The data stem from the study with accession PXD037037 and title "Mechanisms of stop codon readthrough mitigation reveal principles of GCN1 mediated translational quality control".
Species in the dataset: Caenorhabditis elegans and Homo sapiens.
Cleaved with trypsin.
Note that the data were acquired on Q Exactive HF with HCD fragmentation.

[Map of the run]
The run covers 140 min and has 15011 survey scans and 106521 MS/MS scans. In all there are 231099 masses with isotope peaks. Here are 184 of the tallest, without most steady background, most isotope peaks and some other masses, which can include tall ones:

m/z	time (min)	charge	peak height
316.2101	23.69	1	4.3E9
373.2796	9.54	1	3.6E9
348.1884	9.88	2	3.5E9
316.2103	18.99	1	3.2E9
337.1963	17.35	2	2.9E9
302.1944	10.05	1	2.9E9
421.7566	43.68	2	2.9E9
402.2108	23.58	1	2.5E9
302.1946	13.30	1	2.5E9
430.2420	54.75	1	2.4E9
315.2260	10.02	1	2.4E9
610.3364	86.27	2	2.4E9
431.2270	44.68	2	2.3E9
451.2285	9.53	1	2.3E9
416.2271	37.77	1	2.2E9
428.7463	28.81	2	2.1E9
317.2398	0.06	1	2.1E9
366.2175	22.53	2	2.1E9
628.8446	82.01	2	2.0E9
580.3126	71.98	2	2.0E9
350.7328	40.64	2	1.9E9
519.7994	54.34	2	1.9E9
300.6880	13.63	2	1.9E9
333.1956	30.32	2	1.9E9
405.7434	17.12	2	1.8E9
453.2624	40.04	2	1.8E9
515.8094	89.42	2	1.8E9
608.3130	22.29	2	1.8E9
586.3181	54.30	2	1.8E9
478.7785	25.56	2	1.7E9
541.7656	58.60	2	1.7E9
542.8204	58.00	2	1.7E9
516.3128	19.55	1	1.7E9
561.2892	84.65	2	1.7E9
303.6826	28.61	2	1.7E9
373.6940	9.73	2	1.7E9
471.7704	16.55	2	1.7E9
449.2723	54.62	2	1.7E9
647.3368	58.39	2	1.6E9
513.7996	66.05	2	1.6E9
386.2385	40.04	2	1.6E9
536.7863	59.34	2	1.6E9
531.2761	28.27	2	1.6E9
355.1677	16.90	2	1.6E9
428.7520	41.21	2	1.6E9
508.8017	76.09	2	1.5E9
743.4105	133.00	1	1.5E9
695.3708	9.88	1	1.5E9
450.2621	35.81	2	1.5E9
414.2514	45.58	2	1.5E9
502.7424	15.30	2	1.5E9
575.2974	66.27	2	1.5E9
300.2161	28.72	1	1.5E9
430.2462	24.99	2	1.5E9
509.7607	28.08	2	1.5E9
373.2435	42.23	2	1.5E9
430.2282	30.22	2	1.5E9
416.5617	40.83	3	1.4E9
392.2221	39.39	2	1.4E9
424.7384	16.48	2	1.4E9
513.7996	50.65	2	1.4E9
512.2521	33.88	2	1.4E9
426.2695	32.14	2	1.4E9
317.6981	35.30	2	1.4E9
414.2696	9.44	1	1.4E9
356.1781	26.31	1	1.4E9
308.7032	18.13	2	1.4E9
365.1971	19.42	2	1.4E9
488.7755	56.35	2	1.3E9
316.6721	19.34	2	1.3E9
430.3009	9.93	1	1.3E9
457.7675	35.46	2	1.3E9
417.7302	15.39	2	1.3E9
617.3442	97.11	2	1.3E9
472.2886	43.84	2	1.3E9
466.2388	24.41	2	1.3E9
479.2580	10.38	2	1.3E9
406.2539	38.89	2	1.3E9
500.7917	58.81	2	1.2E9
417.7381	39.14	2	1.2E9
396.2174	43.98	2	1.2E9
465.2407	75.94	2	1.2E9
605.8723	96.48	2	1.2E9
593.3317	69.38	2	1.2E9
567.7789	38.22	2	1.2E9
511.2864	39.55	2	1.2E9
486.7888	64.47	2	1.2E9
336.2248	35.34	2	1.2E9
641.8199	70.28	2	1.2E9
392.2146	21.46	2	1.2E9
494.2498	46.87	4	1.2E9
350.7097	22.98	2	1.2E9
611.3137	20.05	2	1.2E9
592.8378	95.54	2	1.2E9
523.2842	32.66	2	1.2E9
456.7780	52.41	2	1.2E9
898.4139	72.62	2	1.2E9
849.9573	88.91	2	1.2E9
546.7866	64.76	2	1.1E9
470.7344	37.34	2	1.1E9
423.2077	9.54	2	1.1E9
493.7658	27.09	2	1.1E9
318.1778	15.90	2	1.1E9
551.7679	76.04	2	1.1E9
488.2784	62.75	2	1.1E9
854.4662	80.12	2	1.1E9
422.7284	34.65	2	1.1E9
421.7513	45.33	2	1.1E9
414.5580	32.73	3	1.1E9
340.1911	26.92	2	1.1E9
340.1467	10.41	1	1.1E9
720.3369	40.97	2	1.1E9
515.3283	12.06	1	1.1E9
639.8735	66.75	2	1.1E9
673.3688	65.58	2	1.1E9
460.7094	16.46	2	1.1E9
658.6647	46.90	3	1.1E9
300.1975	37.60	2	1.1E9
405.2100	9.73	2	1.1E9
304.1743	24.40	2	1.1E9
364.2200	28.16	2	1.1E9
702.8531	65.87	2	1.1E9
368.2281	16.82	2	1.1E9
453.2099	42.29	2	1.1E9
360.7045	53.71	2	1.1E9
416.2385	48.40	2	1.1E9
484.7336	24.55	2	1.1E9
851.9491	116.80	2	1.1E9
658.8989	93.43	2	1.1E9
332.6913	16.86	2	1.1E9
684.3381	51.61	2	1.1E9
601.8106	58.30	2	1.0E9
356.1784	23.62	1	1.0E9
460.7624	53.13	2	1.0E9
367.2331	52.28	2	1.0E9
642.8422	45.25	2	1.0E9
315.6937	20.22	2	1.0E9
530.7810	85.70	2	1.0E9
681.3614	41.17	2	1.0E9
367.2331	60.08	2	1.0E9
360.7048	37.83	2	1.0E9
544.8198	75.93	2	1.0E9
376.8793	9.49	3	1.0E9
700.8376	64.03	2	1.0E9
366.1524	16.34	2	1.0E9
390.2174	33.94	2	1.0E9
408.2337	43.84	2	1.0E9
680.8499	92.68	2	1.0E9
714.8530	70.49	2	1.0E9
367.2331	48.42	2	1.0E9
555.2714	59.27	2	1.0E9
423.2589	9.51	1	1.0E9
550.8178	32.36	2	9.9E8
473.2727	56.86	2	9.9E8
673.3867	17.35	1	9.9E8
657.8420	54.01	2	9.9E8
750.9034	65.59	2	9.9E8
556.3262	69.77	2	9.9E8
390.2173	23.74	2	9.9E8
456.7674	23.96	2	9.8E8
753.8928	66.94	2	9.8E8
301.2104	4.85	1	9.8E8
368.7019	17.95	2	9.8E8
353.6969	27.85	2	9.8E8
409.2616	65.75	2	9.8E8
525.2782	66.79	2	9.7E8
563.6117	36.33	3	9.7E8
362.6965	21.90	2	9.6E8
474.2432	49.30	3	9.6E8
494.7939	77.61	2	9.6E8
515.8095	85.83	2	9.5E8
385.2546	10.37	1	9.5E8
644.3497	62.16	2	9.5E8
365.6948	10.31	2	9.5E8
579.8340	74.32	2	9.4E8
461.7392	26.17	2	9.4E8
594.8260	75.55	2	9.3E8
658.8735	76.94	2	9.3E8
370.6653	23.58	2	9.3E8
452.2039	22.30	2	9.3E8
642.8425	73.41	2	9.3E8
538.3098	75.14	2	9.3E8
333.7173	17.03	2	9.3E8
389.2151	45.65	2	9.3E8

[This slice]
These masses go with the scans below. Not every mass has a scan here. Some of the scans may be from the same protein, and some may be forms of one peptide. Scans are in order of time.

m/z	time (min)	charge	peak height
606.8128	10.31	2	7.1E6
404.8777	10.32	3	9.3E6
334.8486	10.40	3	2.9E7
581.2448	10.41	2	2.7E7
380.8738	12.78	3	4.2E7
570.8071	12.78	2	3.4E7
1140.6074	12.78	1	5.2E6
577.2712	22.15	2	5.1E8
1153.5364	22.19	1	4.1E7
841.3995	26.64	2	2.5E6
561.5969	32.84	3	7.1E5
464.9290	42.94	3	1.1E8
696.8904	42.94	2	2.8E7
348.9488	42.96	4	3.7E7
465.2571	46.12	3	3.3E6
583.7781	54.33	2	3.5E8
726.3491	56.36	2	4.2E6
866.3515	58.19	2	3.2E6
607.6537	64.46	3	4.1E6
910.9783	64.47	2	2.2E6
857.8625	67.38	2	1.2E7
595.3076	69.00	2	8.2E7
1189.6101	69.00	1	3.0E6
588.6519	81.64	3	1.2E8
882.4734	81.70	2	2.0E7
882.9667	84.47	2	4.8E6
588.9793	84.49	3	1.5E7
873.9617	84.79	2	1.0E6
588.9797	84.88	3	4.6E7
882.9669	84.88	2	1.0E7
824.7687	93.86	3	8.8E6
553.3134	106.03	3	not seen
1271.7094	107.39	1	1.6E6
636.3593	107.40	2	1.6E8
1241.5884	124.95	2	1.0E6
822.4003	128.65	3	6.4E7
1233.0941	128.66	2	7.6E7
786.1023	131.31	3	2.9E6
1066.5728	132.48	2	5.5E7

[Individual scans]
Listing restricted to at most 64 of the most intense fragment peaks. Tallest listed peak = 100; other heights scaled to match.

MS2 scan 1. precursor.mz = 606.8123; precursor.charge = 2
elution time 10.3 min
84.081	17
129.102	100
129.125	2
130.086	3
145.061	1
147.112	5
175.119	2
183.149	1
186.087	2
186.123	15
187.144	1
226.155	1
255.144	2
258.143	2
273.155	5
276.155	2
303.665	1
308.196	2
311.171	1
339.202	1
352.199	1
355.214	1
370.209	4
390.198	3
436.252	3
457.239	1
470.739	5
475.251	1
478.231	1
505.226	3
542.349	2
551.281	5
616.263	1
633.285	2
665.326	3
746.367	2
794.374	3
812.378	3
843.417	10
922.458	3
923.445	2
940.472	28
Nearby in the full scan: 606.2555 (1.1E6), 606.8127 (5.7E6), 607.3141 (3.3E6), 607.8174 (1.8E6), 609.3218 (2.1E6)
Call: SGKPPLQN(deam)NEK (good); SGKPPLQNN(deam)EK (speculative)
From: ATP-binding cassette sub-family D member 3 (ABCD3, P28288, Homo sapiens)
Ion assignments under the best match:
immonium K-17 84.08
y1-18 129.10
y1-17 130.09
b2 145.06
y1 147.11
b3-18 255.14
y2-18 258.14
b3 273.16
y2 276.16
internal PPL 308.20
internal PLQ 339.20
b4-18 352.20
b4 370.21
y3 390.20
internal PPLQ 436.25
y8^2+ 470.74
y4 505.23
internal PPLQN(deam) 551.28
y5-17 616.26
y5 633.29
internal PPLQN(deam)N 665.33
y6 746.37
y7 843.42
y8-18 922.46
y8-17 923.45
y8 940.47

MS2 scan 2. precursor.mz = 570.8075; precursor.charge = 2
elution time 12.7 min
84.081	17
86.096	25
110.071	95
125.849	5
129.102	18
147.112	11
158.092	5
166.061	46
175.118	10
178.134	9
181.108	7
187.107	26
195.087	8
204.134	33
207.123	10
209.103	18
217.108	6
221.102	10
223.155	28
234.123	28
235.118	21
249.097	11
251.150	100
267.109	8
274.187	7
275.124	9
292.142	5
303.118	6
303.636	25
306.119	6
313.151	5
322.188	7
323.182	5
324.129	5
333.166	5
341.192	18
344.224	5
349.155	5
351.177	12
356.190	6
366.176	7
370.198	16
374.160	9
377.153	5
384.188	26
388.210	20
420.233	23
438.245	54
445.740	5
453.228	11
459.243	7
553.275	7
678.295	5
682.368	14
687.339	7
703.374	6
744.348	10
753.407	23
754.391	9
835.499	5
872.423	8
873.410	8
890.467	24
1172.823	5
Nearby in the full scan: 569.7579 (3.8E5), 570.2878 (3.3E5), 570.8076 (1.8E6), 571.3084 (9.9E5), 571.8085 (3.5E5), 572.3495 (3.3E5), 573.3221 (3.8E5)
Call: LHHALMPHGK (firm)
From: NADH dehydrogenase [ubiquinone] 1 alpha subcomplex subunit 9, mitochondrial (NDUFA9, Q16795, Homo sapiens)
Ion assignments:
immonium K-17 84.08
immonium L/I 86.10
immonium H 110.07
y1-18 129.10
y1 147.11
internal HA-28 181.11
y2-17 187.11
internal HG 195.09
y2 204.13
internal PH-28 207.12
internal HA 209.10
a2 223.16
internal PH 235.12
b2 251.15
internal HH 275.12
internal PHG 292.14
internal HAL 322.19
y3-18 323.18
y3 341.19
b3-18 370.20
b3 388.21
y4-18 420.23
y4 438.25
y8^2+ 445.74
internal HALM 453.23
b4 459.24
y6 682.37
b6 703.37
y7 753.41
y8 890.47

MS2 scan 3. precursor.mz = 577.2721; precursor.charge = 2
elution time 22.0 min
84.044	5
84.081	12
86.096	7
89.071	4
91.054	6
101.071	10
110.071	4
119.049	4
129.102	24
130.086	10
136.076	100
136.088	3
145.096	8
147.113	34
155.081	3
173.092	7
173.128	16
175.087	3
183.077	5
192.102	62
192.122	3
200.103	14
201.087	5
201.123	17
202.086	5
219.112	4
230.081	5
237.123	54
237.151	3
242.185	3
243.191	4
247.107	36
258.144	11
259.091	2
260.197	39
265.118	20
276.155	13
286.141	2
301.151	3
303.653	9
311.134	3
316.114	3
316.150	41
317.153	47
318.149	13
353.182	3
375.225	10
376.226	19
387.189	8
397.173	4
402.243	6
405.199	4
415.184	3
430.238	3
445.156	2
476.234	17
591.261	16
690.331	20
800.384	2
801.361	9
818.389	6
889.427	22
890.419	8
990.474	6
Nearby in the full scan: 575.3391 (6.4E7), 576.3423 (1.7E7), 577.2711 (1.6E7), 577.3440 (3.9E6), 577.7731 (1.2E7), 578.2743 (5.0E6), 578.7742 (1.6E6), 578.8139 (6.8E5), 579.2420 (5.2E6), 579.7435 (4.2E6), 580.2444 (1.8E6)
Call: YTAQVDAEEK (firm)
From: ATP synthase peripheral stalk subunit d, mitochondrial (ATP5PD, O75947, Homo sapiens)
Ion assignments:
immonium E-18 84.04
immonium K-17 84.08
immonium Q 101.07
y1-18 129.10
y1-17 130.09
immonium Y 136.08
internal TA-28 145.10
y1 147.11
internal TA-18 155.08
internal TA 173.09
internal AE-18 183.08
internal AQ 200.10
internal AE 201.09
a2 237.12
b2-18 247.11
y2-18 258.14
internal EE 259.09
b2 265.12
y2 276.16
internal VDA 286.14
internal TAQ 301.15
internal DAE 316.11
y3-18 387.19
y3 405.20
internal VDAE 415.18
internal DAEE 445.16
y4 476.23
y5 591.26
y6 690.33
y7-18 800.38
y7-17 801.36
y7 818.39
y8 889.43
y9 990.47

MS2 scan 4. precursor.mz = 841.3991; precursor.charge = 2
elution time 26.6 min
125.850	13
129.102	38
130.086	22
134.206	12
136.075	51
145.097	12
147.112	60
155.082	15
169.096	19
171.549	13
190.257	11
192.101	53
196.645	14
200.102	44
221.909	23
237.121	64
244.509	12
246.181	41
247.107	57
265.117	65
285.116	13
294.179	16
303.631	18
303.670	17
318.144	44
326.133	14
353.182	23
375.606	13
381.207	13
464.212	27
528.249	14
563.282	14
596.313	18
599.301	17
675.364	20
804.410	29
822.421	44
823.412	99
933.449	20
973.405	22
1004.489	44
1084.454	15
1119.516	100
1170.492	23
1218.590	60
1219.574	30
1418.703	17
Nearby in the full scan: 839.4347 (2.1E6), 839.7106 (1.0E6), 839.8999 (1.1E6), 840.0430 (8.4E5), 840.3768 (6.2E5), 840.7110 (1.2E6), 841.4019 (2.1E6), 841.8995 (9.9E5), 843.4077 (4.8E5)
Compared with scan 3, this peptide measures about 528.25 Da heavier. Recurring here: that scan's b2 and y1. Moved by the same mass: scan 3's y2 to 804.41 (y6 here), y3 to 933.45 (y7 here), y4 to 1004.49 (y8 here), y5 to 1119.52 (y9 here), y6 to 1218.59 (y10 here).
Call: YTAQVDAEEK(cam)EDVK (fair)
From: ATP synthase peripheral stalk subunit d, mitochondrial (ATP5PD, O75947, Homo sapiens), if the peptide is right
Ion assignments:
y1-18 129.10
y1-17 130.09
immonium Y 136.08
y1 147.11
internal AQ 200.10
a2 237.12
y2 246.18
b2-18 247.11
b2 265.12
b3-18 318.14
b4 464.21
b5 563.28
y5 675.36
y6 804.41
y7 933.45
y8 1004.49
y9 1119.52
y10 1218.59

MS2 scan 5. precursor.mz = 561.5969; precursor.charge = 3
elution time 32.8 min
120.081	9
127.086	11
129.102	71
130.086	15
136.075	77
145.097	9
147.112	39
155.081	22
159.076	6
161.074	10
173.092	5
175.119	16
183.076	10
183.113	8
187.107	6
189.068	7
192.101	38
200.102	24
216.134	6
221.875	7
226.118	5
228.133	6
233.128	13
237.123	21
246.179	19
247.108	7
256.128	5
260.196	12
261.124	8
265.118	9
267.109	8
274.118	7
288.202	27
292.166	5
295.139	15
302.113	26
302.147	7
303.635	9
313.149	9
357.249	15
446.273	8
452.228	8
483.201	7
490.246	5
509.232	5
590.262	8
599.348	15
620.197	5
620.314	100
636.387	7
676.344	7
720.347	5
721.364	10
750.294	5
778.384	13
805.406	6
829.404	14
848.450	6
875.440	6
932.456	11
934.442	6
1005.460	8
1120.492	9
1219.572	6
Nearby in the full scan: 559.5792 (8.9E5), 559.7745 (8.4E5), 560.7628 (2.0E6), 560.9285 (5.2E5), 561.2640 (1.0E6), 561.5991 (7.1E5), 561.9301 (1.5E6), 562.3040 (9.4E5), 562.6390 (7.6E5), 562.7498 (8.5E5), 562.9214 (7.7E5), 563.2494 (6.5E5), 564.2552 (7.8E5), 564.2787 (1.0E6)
Relative to scan 3, the neutral mass is about 529.24 Da heavier. The peaks in common include scan 3's b2 and y1. Moved by the same mass: that scan's y2 to 805.41 (y6 here), y3 to 934.44 (y7 here), y4 to 1005.46 (y8 here), y5 to 1120.49 (y9 here), y6 to 1219.57 (y10 here).
Call: YTAQVDAEEK(cm)EDVK (fair)
From: ATP synthase peripheral stalk subunit d, mitochondrial (ATP5PD, O75947, Homo sapiens), if the peptide is right
Ion assignments:
y1-18 129.10
y1-17 130.09
immonium Y 136.08
y1 147.11
a2 237.12
y2 246.18
b2-18 247.11
b2 265.12
y4 490.25
y5 676.34
y6 805.41
y7 934.44
y8 1005.46
y9 1120.49
y10 1219.57

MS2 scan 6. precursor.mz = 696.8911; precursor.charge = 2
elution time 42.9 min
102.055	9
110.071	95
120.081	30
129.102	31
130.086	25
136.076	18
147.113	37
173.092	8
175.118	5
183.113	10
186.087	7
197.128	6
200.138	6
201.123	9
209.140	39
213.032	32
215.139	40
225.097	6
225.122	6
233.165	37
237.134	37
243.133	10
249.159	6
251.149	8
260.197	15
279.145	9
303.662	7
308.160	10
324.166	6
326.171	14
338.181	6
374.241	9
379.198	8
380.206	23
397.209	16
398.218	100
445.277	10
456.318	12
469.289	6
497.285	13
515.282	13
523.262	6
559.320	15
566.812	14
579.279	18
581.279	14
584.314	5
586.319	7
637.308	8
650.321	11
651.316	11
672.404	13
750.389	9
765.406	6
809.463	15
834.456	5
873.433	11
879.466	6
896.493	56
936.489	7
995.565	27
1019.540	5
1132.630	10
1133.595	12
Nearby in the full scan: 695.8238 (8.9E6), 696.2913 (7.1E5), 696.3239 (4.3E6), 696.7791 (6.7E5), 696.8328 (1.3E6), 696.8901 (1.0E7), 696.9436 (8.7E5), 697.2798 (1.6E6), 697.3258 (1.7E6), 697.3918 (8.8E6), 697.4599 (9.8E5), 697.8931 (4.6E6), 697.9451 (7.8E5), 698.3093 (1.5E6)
Call: FIHVSHLNANIK (firm)
From: NADH dehydrogenase [ubiquinone] 1 alpha subcomplex subunit 9, mitochondrial (NDUFA9, Q16795, Homo sapiens)
Ion assignments:
immonium H 110.07
immonium F 120.08
y1-18 129.10
y1-17 130.09
y1 147.11
internal NA 186.09
internal HV-28 209.14
internal SH 225.10
a2 233.17
internal HV 237.13
internal IH 251.15
y2 260.20
internal HVS 324.17
internal SHL 338.18
y3 374.24
b3-18 380.21
b3 398.22
y4 445.28
a4 469.29
b4 497.29
y5 559.32
y10^2+ 566.81
b5 584.31
y6 672.40
y7 809.46
b7 834.46
y8-17 879.47
y8 896.49
y9 995.57
b9 1019.54
y10 1132.63
b10 1133.60

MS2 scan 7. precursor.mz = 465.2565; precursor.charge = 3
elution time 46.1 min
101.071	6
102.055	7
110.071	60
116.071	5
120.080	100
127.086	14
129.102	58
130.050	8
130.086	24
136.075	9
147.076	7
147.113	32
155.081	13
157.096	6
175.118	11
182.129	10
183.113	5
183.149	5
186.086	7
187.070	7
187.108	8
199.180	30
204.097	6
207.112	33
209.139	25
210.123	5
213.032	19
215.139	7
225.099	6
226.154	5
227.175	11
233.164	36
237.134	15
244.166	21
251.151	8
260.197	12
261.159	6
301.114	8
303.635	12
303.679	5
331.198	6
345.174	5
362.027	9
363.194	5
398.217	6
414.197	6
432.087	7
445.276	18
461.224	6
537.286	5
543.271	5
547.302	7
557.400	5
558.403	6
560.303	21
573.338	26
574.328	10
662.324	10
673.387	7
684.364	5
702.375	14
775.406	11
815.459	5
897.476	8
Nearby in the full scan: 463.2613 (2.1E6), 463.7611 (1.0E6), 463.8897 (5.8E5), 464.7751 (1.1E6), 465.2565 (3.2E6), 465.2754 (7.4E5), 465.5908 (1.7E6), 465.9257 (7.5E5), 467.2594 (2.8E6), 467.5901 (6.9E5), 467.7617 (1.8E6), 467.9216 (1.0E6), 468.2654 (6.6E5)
Compared with scan 6, this peptide measures about 0.98 Da heavier. The peaks in common include scan 6's b3, y1, y2 and y4. Shifted by that mass: that scan's y5 to 560.30, y6 to 673.39, y8 to 897.48.
Call: FIHVSHLN(deam)ANIK (good)
From: NADH dehydrogenase [ubiquinone] 1 alpha subcomplex subunit 9, mitochondrial (NDUFA9, Q16795, Homo sapiens)
Ion assignments:
immonium H 110.07
immonium F 120.08
y1-18 129.10
y1-17 130.09
y1 147.11
a2 233.16
y2 260.20
b2 261.16
internal N(deam)AN 301.11
b3 398.22
internal LN(deam)AN 414.20
y4 445.28
internal HVSH 461.22
y5-17 543.27
y5 560.30
y6 673.39
y8 897.48

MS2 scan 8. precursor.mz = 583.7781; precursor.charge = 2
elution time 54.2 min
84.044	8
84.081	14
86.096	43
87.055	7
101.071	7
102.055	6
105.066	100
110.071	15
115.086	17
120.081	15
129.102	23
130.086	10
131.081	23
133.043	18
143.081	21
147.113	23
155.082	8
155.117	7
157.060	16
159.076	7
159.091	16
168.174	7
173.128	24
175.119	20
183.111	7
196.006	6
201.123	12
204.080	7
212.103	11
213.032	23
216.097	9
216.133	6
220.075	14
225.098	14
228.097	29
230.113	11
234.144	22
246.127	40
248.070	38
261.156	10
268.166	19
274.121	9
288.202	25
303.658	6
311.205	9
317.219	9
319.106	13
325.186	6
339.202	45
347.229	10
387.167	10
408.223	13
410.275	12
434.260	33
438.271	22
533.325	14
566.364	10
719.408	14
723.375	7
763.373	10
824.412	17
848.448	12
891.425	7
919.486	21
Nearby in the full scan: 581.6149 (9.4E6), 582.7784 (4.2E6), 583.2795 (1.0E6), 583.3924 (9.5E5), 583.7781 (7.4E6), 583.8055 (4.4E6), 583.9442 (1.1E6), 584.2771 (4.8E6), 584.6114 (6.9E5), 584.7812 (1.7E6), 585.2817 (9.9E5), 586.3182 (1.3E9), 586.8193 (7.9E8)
Call: SC(cam)AEWVSLSK (firm)
From: ATP synthase peripheral stalk subunit d, mitochondrial (ATP5PD, O75947, Homo sapiens)
Ion assignments:
immonium E-18 84.04
immonium K-17 84.08
immonium L/I 86.10
immonium E 102.06
y1-18 129.10
y1-17 130.09
immonium C(cam) 133.04
y1 147.11
immonium W 159.09
y2-18 216.13
a2 220.08
y2 234.14
b2 248.07
b3 319.11
y3 347.23
internal AEW 387.17
y4 434.26
y5 533.33
y6 719.41
y7 848.45
y8 919.49

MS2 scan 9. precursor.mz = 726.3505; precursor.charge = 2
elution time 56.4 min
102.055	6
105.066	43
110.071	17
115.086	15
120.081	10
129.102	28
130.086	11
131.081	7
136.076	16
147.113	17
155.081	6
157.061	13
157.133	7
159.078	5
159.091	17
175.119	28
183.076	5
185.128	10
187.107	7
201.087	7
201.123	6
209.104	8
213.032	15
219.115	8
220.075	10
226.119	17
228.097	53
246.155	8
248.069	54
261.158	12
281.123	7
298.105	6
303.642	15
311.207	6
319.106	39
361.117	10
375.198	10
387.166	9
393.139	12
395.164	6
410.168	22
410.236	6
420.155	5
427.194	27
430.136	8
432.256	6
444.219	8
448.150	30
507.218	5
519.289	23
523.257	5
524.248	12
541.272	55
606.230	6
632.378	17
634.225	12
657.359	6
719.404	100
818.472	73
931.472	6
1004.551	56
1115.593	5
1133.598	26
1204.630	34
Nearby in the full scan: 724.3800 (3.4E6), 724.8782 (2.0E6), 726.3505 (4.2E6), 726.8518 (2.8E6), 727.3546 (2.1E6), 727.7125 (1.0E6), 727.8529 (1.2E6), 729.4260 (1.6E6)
Relative to scan 8, the neutral mass is about 285.14 Da heavier. The peaks in common include that scan's b2 and b3. Shifted by that mass: that scan's y1 to 432.26 (y3 here), y2 to 519.29 (y4 here), y3 to 632.38 (y5 here), y4 to 719.40 (y6 here), y5 to 818.47 (y7 here).
Call: SC(cam)AEWVSLSK(cm)AR (fair)
From: ATP synthase peripheral stalk subunit d, mitochondrial (ATP5PD, O75947, Homo sapiens), if the peptide is right
Ion assignments:
immonium E 102.06
immonium W 159.09
y1 175.12
internal AE-18 183.08
internal VS 187.11
internal AE 201.09
internal SL 201.12
a2 220.08
y2 246.16
b2 248.07
b3 319.11
internal C(cam)AE 361.12
internal AEW 387.17
a4 420.16
b4-18 430.14
y3 432.26
b4 448.15
y4 519.29
a5 606.23
y5 632.38
b5 634.23
y6 719.40
y7 818.47
y8 1004.55
y9-18 1115.59
y9 1133.60
y10 1204.63

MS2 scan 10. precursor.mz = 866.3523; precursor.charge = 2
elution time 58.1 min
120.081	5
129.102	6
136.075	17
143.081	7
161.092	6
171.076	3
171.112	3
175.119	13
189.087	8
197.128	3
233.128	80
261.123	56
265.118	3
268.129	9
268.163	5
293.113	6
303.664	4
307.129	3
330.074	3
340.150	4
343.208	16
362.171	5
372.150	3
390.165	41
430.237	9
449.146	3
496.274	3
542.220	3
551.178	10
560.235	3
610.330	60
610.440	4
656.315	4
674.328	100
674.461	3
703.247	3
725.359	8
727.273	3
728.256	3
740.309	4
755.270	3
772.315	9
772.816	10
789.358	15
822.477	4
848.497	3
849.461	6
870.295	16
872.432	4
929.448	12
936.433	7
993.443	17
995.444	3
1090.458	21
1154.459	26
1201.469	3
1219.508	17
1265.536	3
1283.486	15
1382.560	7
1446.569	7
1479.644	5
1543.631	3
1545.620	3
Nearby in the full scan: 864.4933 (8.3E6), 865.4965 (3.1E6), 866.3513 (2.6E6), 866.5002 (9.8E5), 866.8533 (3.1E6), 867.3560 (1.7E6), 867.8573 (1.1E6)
Call: unidentified

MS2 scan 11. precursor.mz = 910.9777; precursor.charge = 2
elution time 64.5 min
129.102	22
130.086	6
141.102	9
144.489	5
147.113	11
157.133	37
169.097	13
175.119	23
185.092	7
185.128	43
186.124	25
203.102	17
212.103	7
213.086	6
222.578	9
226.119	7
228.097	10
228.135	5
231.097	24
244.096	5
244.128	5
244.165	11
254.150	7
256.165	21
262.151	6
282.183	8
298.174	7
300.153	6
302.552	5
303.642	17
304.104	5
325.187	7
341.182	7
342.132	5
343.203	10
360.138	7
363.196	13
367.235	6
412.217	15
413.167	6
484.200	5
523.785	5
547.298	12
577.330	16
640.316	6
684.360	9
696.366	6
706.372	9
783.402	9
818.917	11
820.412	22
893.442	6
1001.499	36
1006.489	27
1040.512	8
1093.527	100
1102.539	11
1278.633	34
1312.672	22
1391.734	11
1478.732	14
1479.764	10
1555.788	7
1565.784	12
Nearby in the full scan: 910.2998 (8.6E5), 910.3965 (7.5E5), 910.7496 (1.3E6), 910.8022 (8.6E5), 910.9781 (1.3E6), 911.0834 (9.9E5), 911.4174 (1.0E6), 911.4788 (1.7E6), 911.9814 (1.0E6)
Call: AIASSLK(cam)SWNETLTSR (good)
From: ATP synthase peripheral stalk subunit d, mitochondrial (ATP5PD, O75947, Homo sapiens)
Ion assignments:
a2 157.13
y1 175.12
b2 185.13
internal ET-28 203.10
internal ET-18 213.09
internal ET 231.10
b3 256.17
y2 262.15
b4-18 325.19
b4 343.20
y3 363.20
b5-18 412.22
y5 577.33
y11^2+ 696.37
y6 706.37
y13^2+ 783.40
y14^2+ 818.92
y7 820.41
y8 1006.49
y9 1093.53
y10 1278.63
y11 1391.73
y13 1565.78

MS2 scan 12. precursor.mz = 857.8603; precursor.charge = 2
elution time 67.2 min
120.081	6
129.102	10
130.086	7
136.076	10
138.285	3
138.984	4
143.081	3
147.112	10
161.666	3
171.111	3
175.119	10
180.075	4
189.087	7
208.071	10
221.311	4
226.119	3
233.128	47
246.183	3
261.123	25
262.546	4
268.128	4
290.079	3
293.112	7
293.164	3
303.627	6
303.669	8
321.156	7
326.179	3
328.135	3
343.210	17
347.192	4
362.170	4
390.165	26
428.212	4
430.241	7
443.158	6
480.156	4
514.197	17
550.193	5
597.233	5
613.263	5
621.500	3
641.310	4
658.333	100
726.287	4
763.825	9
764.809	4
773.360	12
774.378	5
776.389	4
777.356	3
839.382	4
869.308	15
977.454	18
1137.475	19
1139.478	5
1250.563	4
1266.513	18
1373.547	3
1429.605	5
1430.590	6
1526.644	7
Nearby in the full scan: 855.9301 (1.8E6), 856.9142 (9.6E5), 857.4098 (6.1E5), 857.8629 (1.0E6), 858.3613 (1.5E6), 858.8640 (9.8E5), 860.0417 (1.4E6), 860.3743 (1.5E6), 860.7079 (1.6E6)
Call: STPYEC(cam)GFDPMSPAR (firm)
From: NADH-ubiquinone oxidoreductase chain 3 (MT-ND3, P03897, Homo sapiens)
Ion assignments:
immonium F 120.08
immonium Y 136.08
y1 175.12
b2 189.09
internal PY-28 233.13
internal PY 261.12
b3-18 268.13
internal EC(cam) 290.08
internal YE 293.11
y3-17 326.18
y3 343.21
internal TPY 362.17
internal PYE 390.17
y4 430.24
internal C(cam)GFD 480.16
internal PYEC(cam) 550.19
y6-17 641.31
y6 658.33
y13^2+ 763.83
y7 773.36
y9 977.45
y10 1137.48
y11 1266.51
y12 1429.61
y13 1526.64

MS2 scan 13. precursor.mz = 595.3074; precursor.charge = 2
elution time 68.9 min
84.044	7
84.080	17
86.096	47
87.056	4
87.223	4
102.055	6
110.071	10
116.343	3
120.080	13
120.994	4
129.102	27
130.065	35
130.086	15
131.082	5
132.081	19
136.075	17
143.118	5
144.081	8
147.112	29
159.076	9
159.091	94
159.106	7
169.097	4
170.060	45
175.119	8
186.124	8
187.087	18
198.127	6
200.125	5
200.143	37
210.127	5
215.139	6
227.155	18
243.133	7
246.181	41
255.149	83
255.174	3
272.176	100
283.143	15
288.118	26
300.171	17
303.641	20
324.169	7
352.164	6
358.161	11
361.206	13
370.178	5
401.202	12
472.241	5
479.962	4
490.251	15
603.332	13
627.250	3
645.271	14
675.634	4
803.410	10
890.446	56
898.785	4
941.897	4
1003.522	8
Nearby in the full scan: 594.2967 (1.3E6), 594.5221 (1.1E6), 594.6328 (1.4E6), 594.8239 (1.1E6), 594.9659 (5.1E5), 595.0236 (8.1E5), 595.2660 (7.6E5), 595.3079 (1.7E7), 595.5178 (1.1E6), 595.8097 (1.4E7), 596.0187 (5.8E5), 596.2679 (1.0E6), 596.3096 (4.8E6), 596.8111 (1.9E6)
Call: WLSAEIEDVK (firm)
From: NADH dehydrogenase [ubiquinone] 1 alpha subcomplex subunit 9, mitochondrial (NDUFA9, Q16795, Homo sapiens)
Ion assignments:
immonium E-18 84.04
immonium K-17 84.08
immonium L/I 86.10
immonium E 102.06
y1-18 129.10
y1-17 130.09
internal SA-28 131.08
y1 147.11
internal SA 159.08
immonium W 159.09
internal EI-28 215.14
internal EI 243.13
y2 246.18
a2 272.18
internal SAE 288.12
b2 300.17
internal IED 358.16
y3 361.21
internal LSAE 401.20
y4-18 472.24
y4 490.25
y5 603.33
y7 803.41
y8 890.45
y9 1003.52

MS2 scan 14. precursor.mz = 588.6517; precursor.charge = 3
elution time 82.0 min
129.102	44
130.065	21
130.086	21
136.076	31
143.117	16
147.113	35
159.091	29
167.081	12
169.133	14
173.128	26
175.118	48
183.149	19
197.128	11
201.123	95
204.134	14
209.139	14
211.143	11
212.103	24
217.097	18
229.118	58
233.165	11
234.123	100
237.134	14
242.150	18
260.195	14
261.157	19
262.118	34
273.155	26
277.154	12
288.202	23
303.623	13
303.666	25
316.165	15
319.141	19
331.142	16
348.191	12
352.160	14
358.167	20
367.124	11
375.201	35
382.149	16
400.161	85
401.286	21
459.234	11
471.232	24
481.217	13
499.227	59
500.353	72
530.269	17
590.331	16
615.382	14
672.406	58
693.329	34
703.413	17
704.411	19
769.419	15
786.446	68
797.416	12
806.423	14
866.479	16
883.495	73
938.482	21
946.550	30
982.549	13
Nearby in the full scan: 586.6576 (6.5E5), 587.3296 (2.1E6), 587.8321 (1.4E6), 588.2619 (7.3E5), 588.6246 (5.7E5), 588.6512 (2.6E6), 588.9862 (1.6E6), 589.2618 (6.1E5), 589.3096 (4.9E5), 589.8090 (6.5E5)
Call: FDHVPLATPNGDVLIR (firm)
From: ATP-binding cassette sub-family D member 3 (ABCD3, P28288, Homo sapiens)
Ion assignments:
y1 175.12
y2 288.20
internal DHV 352.16
b3-18 382.15
b3 400.16
y3 401.29
a4 471.23
b4-18 481.22
b4 499.23
y4 500.35
y5 615.38
y6 672.41
y7-17 769.42
y7 786.45
y8-17 866.48
y8 883.50

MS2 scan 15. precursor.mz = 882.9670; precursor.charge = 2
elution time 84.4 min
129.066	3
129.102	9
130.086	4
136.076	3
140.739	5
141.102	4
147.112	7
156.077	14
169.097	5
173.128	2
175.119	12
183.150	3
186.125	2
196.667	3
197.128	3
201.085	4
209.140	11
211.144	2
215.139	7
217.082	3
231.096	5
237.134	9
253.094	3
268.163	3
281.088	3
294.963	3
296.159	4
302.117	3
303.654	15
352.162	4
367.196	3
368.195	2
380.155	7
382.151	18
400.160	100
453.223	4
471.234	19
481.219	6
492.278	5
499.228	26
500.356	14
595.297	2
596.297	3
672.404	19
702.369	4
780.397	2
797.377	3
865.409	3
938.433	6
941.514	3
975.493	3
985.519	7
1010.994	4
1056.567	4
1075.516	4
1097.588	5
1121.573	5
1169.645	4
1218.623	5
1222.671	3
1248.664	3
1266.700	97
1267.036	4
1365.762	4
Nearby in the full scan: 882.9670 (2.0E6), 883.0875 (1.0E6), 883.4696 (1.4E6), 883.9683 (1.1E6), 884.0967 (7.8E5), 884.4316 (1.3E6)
Against scan 14, the neutral mass is about 0.99 Da heavier. The peaks in common include that scan's b3, b4, y1, y4 and y6.
Call: FDHVPLATPN(deam)GDVLIR (firm)
From: ATP-binding cassette sub-family D member 3 (ABCD3, P28288, Homo sapiens)
Ion assignments:
y1 175.12
internal PL-28 183.15
internal VP 197.13
internal HV-28 209.14
internal PL 211.14
internal HV 237.13
internal DH 253.09
internal DHV 352.16
b3-18 382.15
b3 400.16
a4 471.23
b4-18 481.22
b4 499.23
y4 500.36
y6 672.40
b7 780.40
y9 985.52
y10 1056.57
b10-18 1075.52
y11 1169.65
y12 1266.70
y13 1365.76

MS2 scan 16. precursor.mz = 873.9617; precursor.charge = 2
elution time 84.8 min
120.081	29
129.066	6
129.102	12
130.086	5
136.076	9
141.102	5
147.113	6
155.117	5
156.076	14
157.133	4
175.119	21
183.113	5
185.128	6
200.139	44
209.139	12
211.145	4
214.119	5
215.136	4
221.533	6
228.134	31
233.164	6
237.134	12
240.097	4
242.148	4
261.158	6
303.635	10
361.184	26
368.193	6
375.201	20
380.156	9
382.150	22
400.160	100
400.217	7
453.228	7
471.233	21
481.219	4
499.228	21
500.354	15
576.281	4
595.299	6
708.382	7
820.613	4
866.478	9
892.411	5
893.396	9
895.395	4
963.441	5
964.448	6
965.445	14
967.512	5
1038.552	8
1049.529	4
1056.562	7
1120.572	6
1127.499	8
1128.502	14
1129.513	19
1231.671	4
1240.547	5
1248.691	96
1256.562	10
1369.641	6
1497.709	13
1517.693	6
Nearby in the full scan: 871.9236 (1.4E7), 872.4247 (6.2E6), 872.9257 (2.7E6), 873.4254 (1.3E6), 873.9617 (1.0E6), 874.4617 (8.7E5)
Call: FDHVPLATPN(-nh3)GDVLIR (speculative)
From: ATP-binding cassette sub-family D member 3 (ABCD3, P28288, Homo sapiens), if the peptide is right
Ion assignments:
immonium F 120.08
internal LA-28 157.13
y1 175.12
internal LA 185.13
internal HV-28 209.14
internal PL 211.15
internal HV 237.13
b3-18 382.15
b3 400.16
a4 471.23
b4-18 481.22
b4 499.23
y4 500.35
y8 866.48
y9 967.51
y10 1038.55
y12-17 1231.67
y12 1248.69

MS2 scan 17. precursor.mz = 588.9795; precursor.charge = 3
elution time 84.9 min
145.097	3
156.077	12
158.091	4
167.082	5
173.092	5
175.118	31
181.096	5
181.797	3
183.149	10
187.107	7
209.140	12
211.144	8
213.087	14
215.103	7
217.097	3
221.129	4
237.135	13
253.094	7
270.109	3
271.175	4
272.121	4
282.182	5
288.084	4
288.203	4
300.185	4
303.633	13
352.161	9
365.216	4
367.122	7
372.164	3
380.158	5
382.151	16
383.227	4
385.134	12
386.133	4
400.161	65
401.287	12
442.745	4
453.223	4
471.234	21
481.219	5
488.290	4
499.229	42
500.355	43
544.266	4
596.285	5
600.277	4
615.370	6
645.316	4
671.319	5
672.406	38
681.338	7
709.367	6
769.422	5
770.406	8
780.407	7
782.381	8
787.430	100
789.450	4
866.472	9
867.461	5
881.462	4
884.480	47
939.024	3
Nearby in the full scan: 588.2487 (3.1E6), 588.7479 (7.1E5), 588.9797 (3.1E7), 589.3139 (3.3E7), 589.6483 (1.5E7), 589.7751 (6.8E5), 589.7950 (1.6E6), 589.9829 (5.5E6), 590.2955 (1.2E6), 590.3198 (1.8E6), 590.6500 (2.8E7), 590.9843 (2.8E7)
Same neutral mass as scan 15, in a different charge state and at about the same time. Shared peaks include scan 15's b3, b4, b7, y1, y4 and y6.
Call: FDHVPLATPN(deam)GDVLIR (good)
From: ATP-binding cassette sub-family D member 3 (ABCD3, P28288, Homo sapiens)
Ion assignments:
internal AT-28 145.10
y1-17 158.09
internal AT 173.09
y1 175.12
internal PL-28 183.15
internal DV-28 187.11
internal HV-28 209.14
internal PL 211.14
internal PN(deam) 213.09
internal DV 215.10
internal HV 237.14
internal DH 253.09
internal PN(deam)G 270.11
y2-17 271.18
internal PLA 282.18
internal N(deam)GD 288.08
y2 288.20
internal DHV 352.16
a3 372.16
b3-18 382.15
internal PLAT 383.23
internal PN(deam)GD 385.13
b3 400.16
y3 401.29
y8^2+ 442.75
a4 471.23
b4-18 481.22
b4 499.23
y4 500.36
b5 596.29
y6 672.41
b6 709.37
y7-18 769.42
y7-17 770.41
b7 780.41
y7 787.43
y8-18 866.47
y8-17 867.46
y8 884.48

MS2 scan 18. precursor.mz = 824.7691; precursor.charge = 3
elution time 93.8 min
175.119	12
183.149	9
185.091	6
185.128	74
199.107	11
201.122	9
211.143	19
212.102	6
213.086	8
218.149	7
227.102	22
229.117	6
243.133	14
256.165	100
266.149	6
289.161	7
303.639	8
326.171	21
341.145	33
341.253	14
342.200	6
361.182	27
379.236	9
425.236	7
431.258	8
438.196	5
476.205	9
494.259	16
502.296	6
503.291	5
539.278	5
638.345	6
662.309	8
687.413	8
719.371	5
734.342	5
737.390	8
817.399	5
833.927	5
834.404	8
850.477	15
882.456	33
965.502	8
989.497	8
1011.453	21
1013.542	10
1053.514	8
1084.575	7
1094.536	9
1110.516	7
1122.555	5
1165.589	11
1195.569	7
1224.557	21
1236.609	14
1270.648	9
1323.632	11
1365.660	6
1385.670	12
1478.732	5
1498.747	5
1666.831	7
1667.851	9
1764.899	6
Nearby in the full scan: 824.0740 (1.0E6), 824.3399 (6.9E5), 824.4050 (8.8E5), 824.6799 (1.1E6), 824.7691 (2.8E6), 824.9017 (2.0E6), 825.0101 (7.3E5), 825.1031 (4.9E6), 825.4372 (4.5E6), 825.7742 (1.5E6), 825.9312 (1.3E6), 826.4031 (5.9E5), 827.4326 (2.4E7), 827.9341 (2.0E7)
Call: LAALPENPPAIDWAYYK(cam)ANVAK (good)
From: ATP synthase peripheral stalk subunit d, mitochondrial (ATP5PD, O75947, Homo sapiens)
Ion assignments:
b2 185.13
y2-17 201.12
y2 218.15
b3 256.17
internal PPA 266.15
internal PEN 341.15
y4 431.26
internal PENP 438.20
internal PPAID 494.26
y5 502.30
y6 687.41
y14^2+ 833.93
y7 850.48
y15^2+ 882.46
y8 1013.54
y9 1084.58
y10 1270.65
y11 1385.67
y12 1498.75
y14 1666.83

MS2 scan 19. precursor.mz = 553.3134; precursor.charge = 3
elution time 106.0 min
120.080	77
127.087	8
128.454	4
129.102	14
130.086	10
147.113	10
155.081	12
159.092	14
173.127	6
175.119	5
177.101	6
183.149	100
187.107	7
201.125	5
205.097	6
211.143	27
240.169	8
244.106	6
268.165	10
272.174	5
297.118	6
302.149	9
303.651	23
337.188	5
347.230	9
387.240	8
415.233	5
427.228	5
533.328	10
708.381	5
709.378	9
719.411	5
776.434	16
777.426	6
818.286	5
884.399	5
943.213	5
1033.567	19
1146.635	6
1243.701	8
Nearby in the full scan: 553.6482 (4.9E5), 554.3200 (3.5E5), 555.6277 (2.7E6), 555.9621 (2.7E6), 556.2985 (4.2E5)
Call: FGPIPLGSLGWK(cm)TVK (fair)
From: NADH dehydrogenase [ubiquinone] 1 alpha subcomplex subunit 9, mitochondrial (NDUFA9, Q16795, Homo sapiens), if the peptide is right
Ion assignments:
immonium F 120.08
internal GP-28 127.09
y1-18 129.10
y1-17 130.09
y1 147.11
internal GP 155.08
immonium W 159.09
internal SL-28 173.13
a2 177.10
internal PI-28 183.15
internal SL 201.13
b2 205.10
internal PI 211.14
internal GW 244.11
internal GPI 268.17
b3 302.15
y3 347.23
a4 387.24
b4 415.23
y4 533.33
y5 719.41
y6 776.43
y9 1033.57
y11 1243.70

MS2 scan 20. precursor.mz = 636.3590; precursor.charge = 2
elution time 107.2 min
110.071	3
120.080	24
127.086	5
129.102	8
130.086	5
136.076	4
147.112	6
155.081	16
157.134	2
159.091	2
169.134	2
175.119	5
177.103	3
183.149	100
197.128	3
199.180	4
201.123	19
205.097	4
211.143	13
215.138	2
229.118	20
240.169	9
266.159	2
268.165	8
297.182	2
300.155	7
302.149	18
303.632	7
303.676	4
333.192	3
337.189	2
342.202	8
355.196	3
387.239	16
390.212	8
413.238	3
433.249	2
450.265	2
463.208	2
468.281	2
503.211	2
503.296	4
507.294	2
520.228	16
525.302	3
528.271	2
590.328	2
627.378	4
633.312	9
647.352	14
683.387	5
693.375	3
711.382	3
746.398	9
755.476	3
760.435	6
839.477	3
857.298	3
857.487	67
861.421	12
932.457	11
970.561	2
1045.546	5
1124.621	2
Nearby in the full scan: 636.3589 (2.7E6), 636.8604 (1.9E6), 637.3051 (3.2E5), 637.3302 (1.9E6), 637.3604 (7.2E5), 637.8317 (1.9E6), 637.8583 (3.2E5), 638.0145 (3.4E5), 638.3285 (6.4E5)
Call: FGPIPLGSLGWK (firm)
From: NADH dehydrogenase [ubiquinone] 1 alpha subcomplex subunit 9, mitochondrial (NDUFA9, Q16795, Homo sapiens)
Ion assignments:
immonium F 120.08
y1-18 129.10
y1-17 130.09
y1 147.11
immonium W 159.09
a2 177.10
b2 205.10
internal GPI 268.17
b3 302.15
y2 333.19
internal PLGS 355.20
y3 390.21
internal PLGSL 468.28
y4 503.30
internal PLGSLG 525.30
y5 590.33
y6 647.35
y7 760.44
y8-18 839.48
y8 857.49
y9 970.56

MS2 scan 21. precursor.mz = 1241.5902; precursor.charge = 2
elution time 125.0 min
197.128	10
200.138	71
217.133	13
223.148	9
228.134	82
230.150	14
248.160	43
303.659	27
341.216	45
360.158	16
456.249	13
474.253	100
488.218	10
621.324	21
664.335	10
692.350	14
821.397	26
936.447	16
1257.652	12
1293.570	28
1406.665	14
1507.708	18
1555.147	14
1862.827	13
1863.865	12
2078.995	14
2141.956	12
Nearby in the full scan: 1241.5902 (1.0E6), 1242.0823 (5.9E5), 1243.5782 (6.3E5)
Call: NLIPFDQM(ox)TIEDLN(deam)EAFPETK (good)
From: ATP synthase peripheral stalk subunit d, mitochondrial (ATP5PD, O75947, Homo sapiens)
Ion assignments:
a2 200.14
b2 228.13
y2-18 230.15
y2 248.16
b3 341.22
y4-18 456.25
y4 474.25
y5 621.32
y6 692.35
y7 821.40
y11 1293.57
y12 1406.67
y13 1507.71
y18 2141.96

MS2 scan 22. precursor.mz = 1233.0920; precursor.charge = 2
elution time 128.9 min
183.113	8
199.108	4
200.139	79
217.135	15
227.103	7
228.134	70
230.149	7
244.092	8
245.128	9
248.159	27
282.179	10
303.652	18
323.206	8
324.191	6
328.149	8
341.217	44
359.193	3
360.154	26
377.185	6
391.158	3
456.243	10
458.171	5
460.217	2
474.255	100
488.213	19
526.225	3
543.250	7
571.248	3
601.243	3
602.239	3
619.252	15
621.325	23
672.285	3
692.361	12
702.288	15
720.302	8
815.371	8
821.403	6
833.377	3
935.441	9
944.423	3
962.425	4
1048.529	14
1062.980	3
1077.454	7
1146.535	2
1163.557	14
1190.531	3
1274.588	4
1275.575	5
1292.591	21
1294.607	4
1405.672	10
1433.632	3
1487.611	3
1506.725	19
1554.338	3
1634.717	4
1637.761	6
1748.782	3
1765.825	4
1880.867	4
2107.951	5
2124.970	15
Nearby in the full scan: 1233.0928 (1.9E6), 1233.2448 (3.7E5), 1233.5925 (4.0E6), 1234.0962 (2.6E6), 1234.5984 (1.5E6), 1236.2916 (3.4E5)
Relative to scan 21, this peptide measures about 17.00 Da lighter. The peaks in common include scan 21's b2, b3, y2, y4, y5, y6 and y7. Shifted by that mass: that scan's y18 to 2124.97.
Call: NLIPFDQMTIEDLNEAFPETK (firm)
From: ATP synthase peripheral stalk subunit d, mitochondrial (ATP5PD, O75947, Homo sapiens)
Ion assignments:
internal PE-28 199.11
a2 200.14
internal PF-28 217.14
internal PE 227.10
b2 228.13
y2-18 230.15
internal DQ 244.09
internal PF 245.13
y2 248.16
b3-18 323.21
b3-17 324.19
internal PET 328.15
b3 341.22
y3-18 359.19
internal PFD 360.15
internal FDQ 391.16
y4-18 456.24
y4 474.26
internal PFDQ 488.21
internal PFDQM 619.25
y5 621.33
y6 692.36
internal PFDQMT 720.30
y7 821.40
y8 935.44
y9 1048.53
y18^2+ 1062.98
y10-17 1146.54
y10 1163.56
y11-18 1274.59
y11-17 1275.58
y11 1292.59
y12 1405.67
y13 1506.73
y14 1637.76
y15-17 1748.78
y15 1765.83
y16 1880.87
y18-17 2107.95
y18 2124.97

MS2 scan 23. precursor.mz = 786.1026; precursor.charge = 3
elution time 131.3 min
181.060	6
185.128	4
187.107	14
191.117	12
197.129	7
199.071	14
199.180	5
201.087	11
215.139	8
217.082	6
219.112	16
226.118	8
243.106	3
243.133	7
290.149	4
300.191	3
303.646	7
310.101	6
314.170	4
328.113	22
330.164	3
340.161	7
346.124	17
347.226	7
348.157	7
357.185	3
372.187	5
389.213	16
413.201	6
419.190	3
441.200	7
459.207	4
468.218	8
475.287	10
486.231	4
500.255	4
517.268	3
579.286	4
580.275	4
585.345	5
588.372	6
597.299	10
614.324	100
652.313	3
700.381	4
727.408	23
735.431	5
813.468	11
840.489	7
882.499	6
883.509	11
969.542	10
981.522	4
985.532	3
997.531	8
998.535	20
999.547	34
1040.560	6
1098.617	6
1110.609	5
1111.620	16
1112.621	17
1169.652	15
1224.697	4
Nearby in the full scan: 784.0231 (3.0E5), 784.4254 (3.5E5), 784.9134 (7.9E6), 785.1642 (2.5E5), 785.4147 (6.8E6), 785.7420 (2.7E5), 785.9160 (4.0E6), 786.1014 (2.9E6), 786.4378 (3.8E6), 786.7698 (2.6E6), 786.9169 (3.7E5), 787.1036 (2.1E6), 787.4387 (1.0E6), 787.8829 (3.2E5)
Call: LALK(cm)TIDWVAFAEIIPQNQK (tentative)
From: ATP synthase peripheral stalk subunit d, mitochondrial (ATP5PD, O75947, Homo sapiens), if the peptide is right
Ion assignments:
b2 185.13
internal AF-28 191.12
internal TI-18 197.13
internal AE 201.09
internal TI 215.14
internal AF 219.11
internal PQ 226.12
internal QN 243.11
internal EI 243.13
internal AFA 290.15
internal LK(cm) 300.19
internal AEI 314.17
internal TID 330.16
internal PQN 340.16
y3-17 372.19
y3 389.21
internal AFAE 419.19
internal PQNQ 468.22
y4 517.27
y5-17 597.30
y5 614.32
y6 727.41
b7 813.47
y7 840.49
y8 969.54
b8 999.55
y9 1040.56
b9 1098.62
b10 1169.65

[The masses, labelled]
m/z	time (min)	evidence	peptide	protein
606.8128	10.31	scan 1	SGKPPLQN(deam)NEK (site uncertain)	ABCD3
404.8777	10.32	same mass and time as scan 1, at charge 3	SGKPPLQN(deam)NEK (site uncertain)	ABCD3
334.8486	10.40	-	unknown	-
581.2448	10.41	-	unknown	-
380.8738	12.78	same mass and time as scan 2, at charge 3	LHHALMPHGK	NDUFA9
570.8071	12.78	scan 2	LHHALMPHGK	NDUFA9
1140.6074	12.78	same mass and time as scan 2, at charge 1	LHHALMPHGK	NDUFA9
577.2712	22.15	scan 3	YTAQVDAEEK	ATP5PD
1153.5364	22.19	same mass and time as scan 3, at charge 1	YTAQVDAEEK	ATP5PD
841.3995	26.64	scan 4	YTAQVDAEEK(cam)EDVK (uncertain)	ATP5PD, if the peptide is right
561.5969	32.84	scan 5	YTAQVDAEEK(cm)EDVK (uncertain)	ATP5PD, if the peptide is right
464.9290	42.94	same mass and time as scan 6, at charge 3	FIHVSHLNANIK	NDUFA9
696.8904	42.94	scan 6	FIHVSHLNANIK	NDUFA9
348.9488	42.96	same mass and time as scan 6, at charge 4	FIHVSHLNANIK	NDUFA9
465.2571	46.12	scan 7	FIHVSHLN(deam)ANIK	NDUFA9
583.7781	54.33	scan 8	SC(cam)AEWVSLSK	ATP5PD
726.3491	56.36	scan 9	SC(cam)AEWVSLSK(cm)AR (uncertain)	ATP5PD, if the peptide is right
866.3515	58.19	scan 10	unknown	-
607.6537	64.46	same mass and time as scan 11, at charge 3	AIASSLK(cam)SWNETLTSR	ATP5PD
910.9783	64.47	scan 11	AIASSLK(cam)SWNETLTSR	ATP5PD
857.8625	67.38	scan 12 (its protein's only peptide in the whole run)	STPYEC(cam)GFDPMSPAR	MT-ND3 (rests on one peptide)
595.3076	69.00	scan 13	WLSAEIEDVK	NDUFA9
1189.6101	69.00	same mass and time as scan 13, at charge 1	WLSAEIEDVK	NDUFA9
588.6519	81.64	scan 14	FDHVPLATPNGDVLIR	ABCD3
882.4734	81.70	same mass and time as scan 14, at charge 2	FDHVPLATPNGDVLIR	ABCD3
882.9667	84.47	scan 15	FDHVPLATPN(deam)GDVLIR	ABCD3
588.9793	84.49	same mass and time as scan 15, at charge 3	FDHVPLATPN(deam)GDVLIR	ABCD3
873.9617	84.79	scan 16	FDHVPLATPN(-nh3)GDVLIR (only a guess)	ABCD3, if the peptide is right
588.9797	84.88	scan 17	FDHVPLATPN(deam)GDVLIR	ABCD3
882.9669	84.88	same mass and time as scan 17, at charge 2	FDHVPLATPN(deam)GDVLIR	ABCD3
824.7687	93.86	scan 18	LAALPENPPAIDWAYYK(cam)ANVAK	ATP5PD
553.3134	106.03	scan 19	FGPIPLGSLGWK(cm)TVK (uncertain)	NDUFA9, if the peptide is right
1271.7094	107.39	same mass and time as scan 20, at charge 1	FGPIPLGSLGWK	NDUFA9
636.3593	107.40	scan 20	FGPIPLGSLGWK	NDUFA9
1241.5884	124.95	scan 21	NLIPFDQM(ox)TIEDLN(deam)EAFPETK	ATP5PD
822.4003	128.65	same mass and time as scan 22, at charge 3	NLIPFDQMTIEDLNEAFPETK	ATP5PD
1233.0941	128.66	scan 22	NLIPFDQMTIEDLNEAFPETK	ATP5PD
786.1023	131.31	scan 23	LALK(cm)TIDWVAFAEIIPQNQK (uncertain)	ATP5PD, if the peptide is right
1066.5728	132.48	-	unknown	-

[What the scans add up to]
- Scans 1, 14, 15 and 17: 2 peptides of ATP-binding cassette sub-family D member 3 (ABCD3, P28288, Homo sapiens). These scans cover residues 40-50 and 442-457 of its 659 residues. Scan 16 may belong here too.
- Scans 2, 6, 7, 13 and 20: 4 peptides of NADH dehydrogenase [ubiquinone] 1 alpha subcomplex subunit 9, mitochondrial (NDUFA9, Q16795, Homo sapiens). These scans cover residues 36-45, 164-175, 223-234 and 361-370 of its 377 residues. Scan 19 may belong here too.
- Scans 3, 8, 11, 18, 21 and 22: 5 peptides of ATP synthase peripheral stalk subunit d, mitochondrial (ATP5PD, O75947, Homo sapiens). These scans cover residues 26-63, 86-95, 100-109 and 124-144 of its 161 residues. Scans 4, 5, 9 and 23 may belong here too.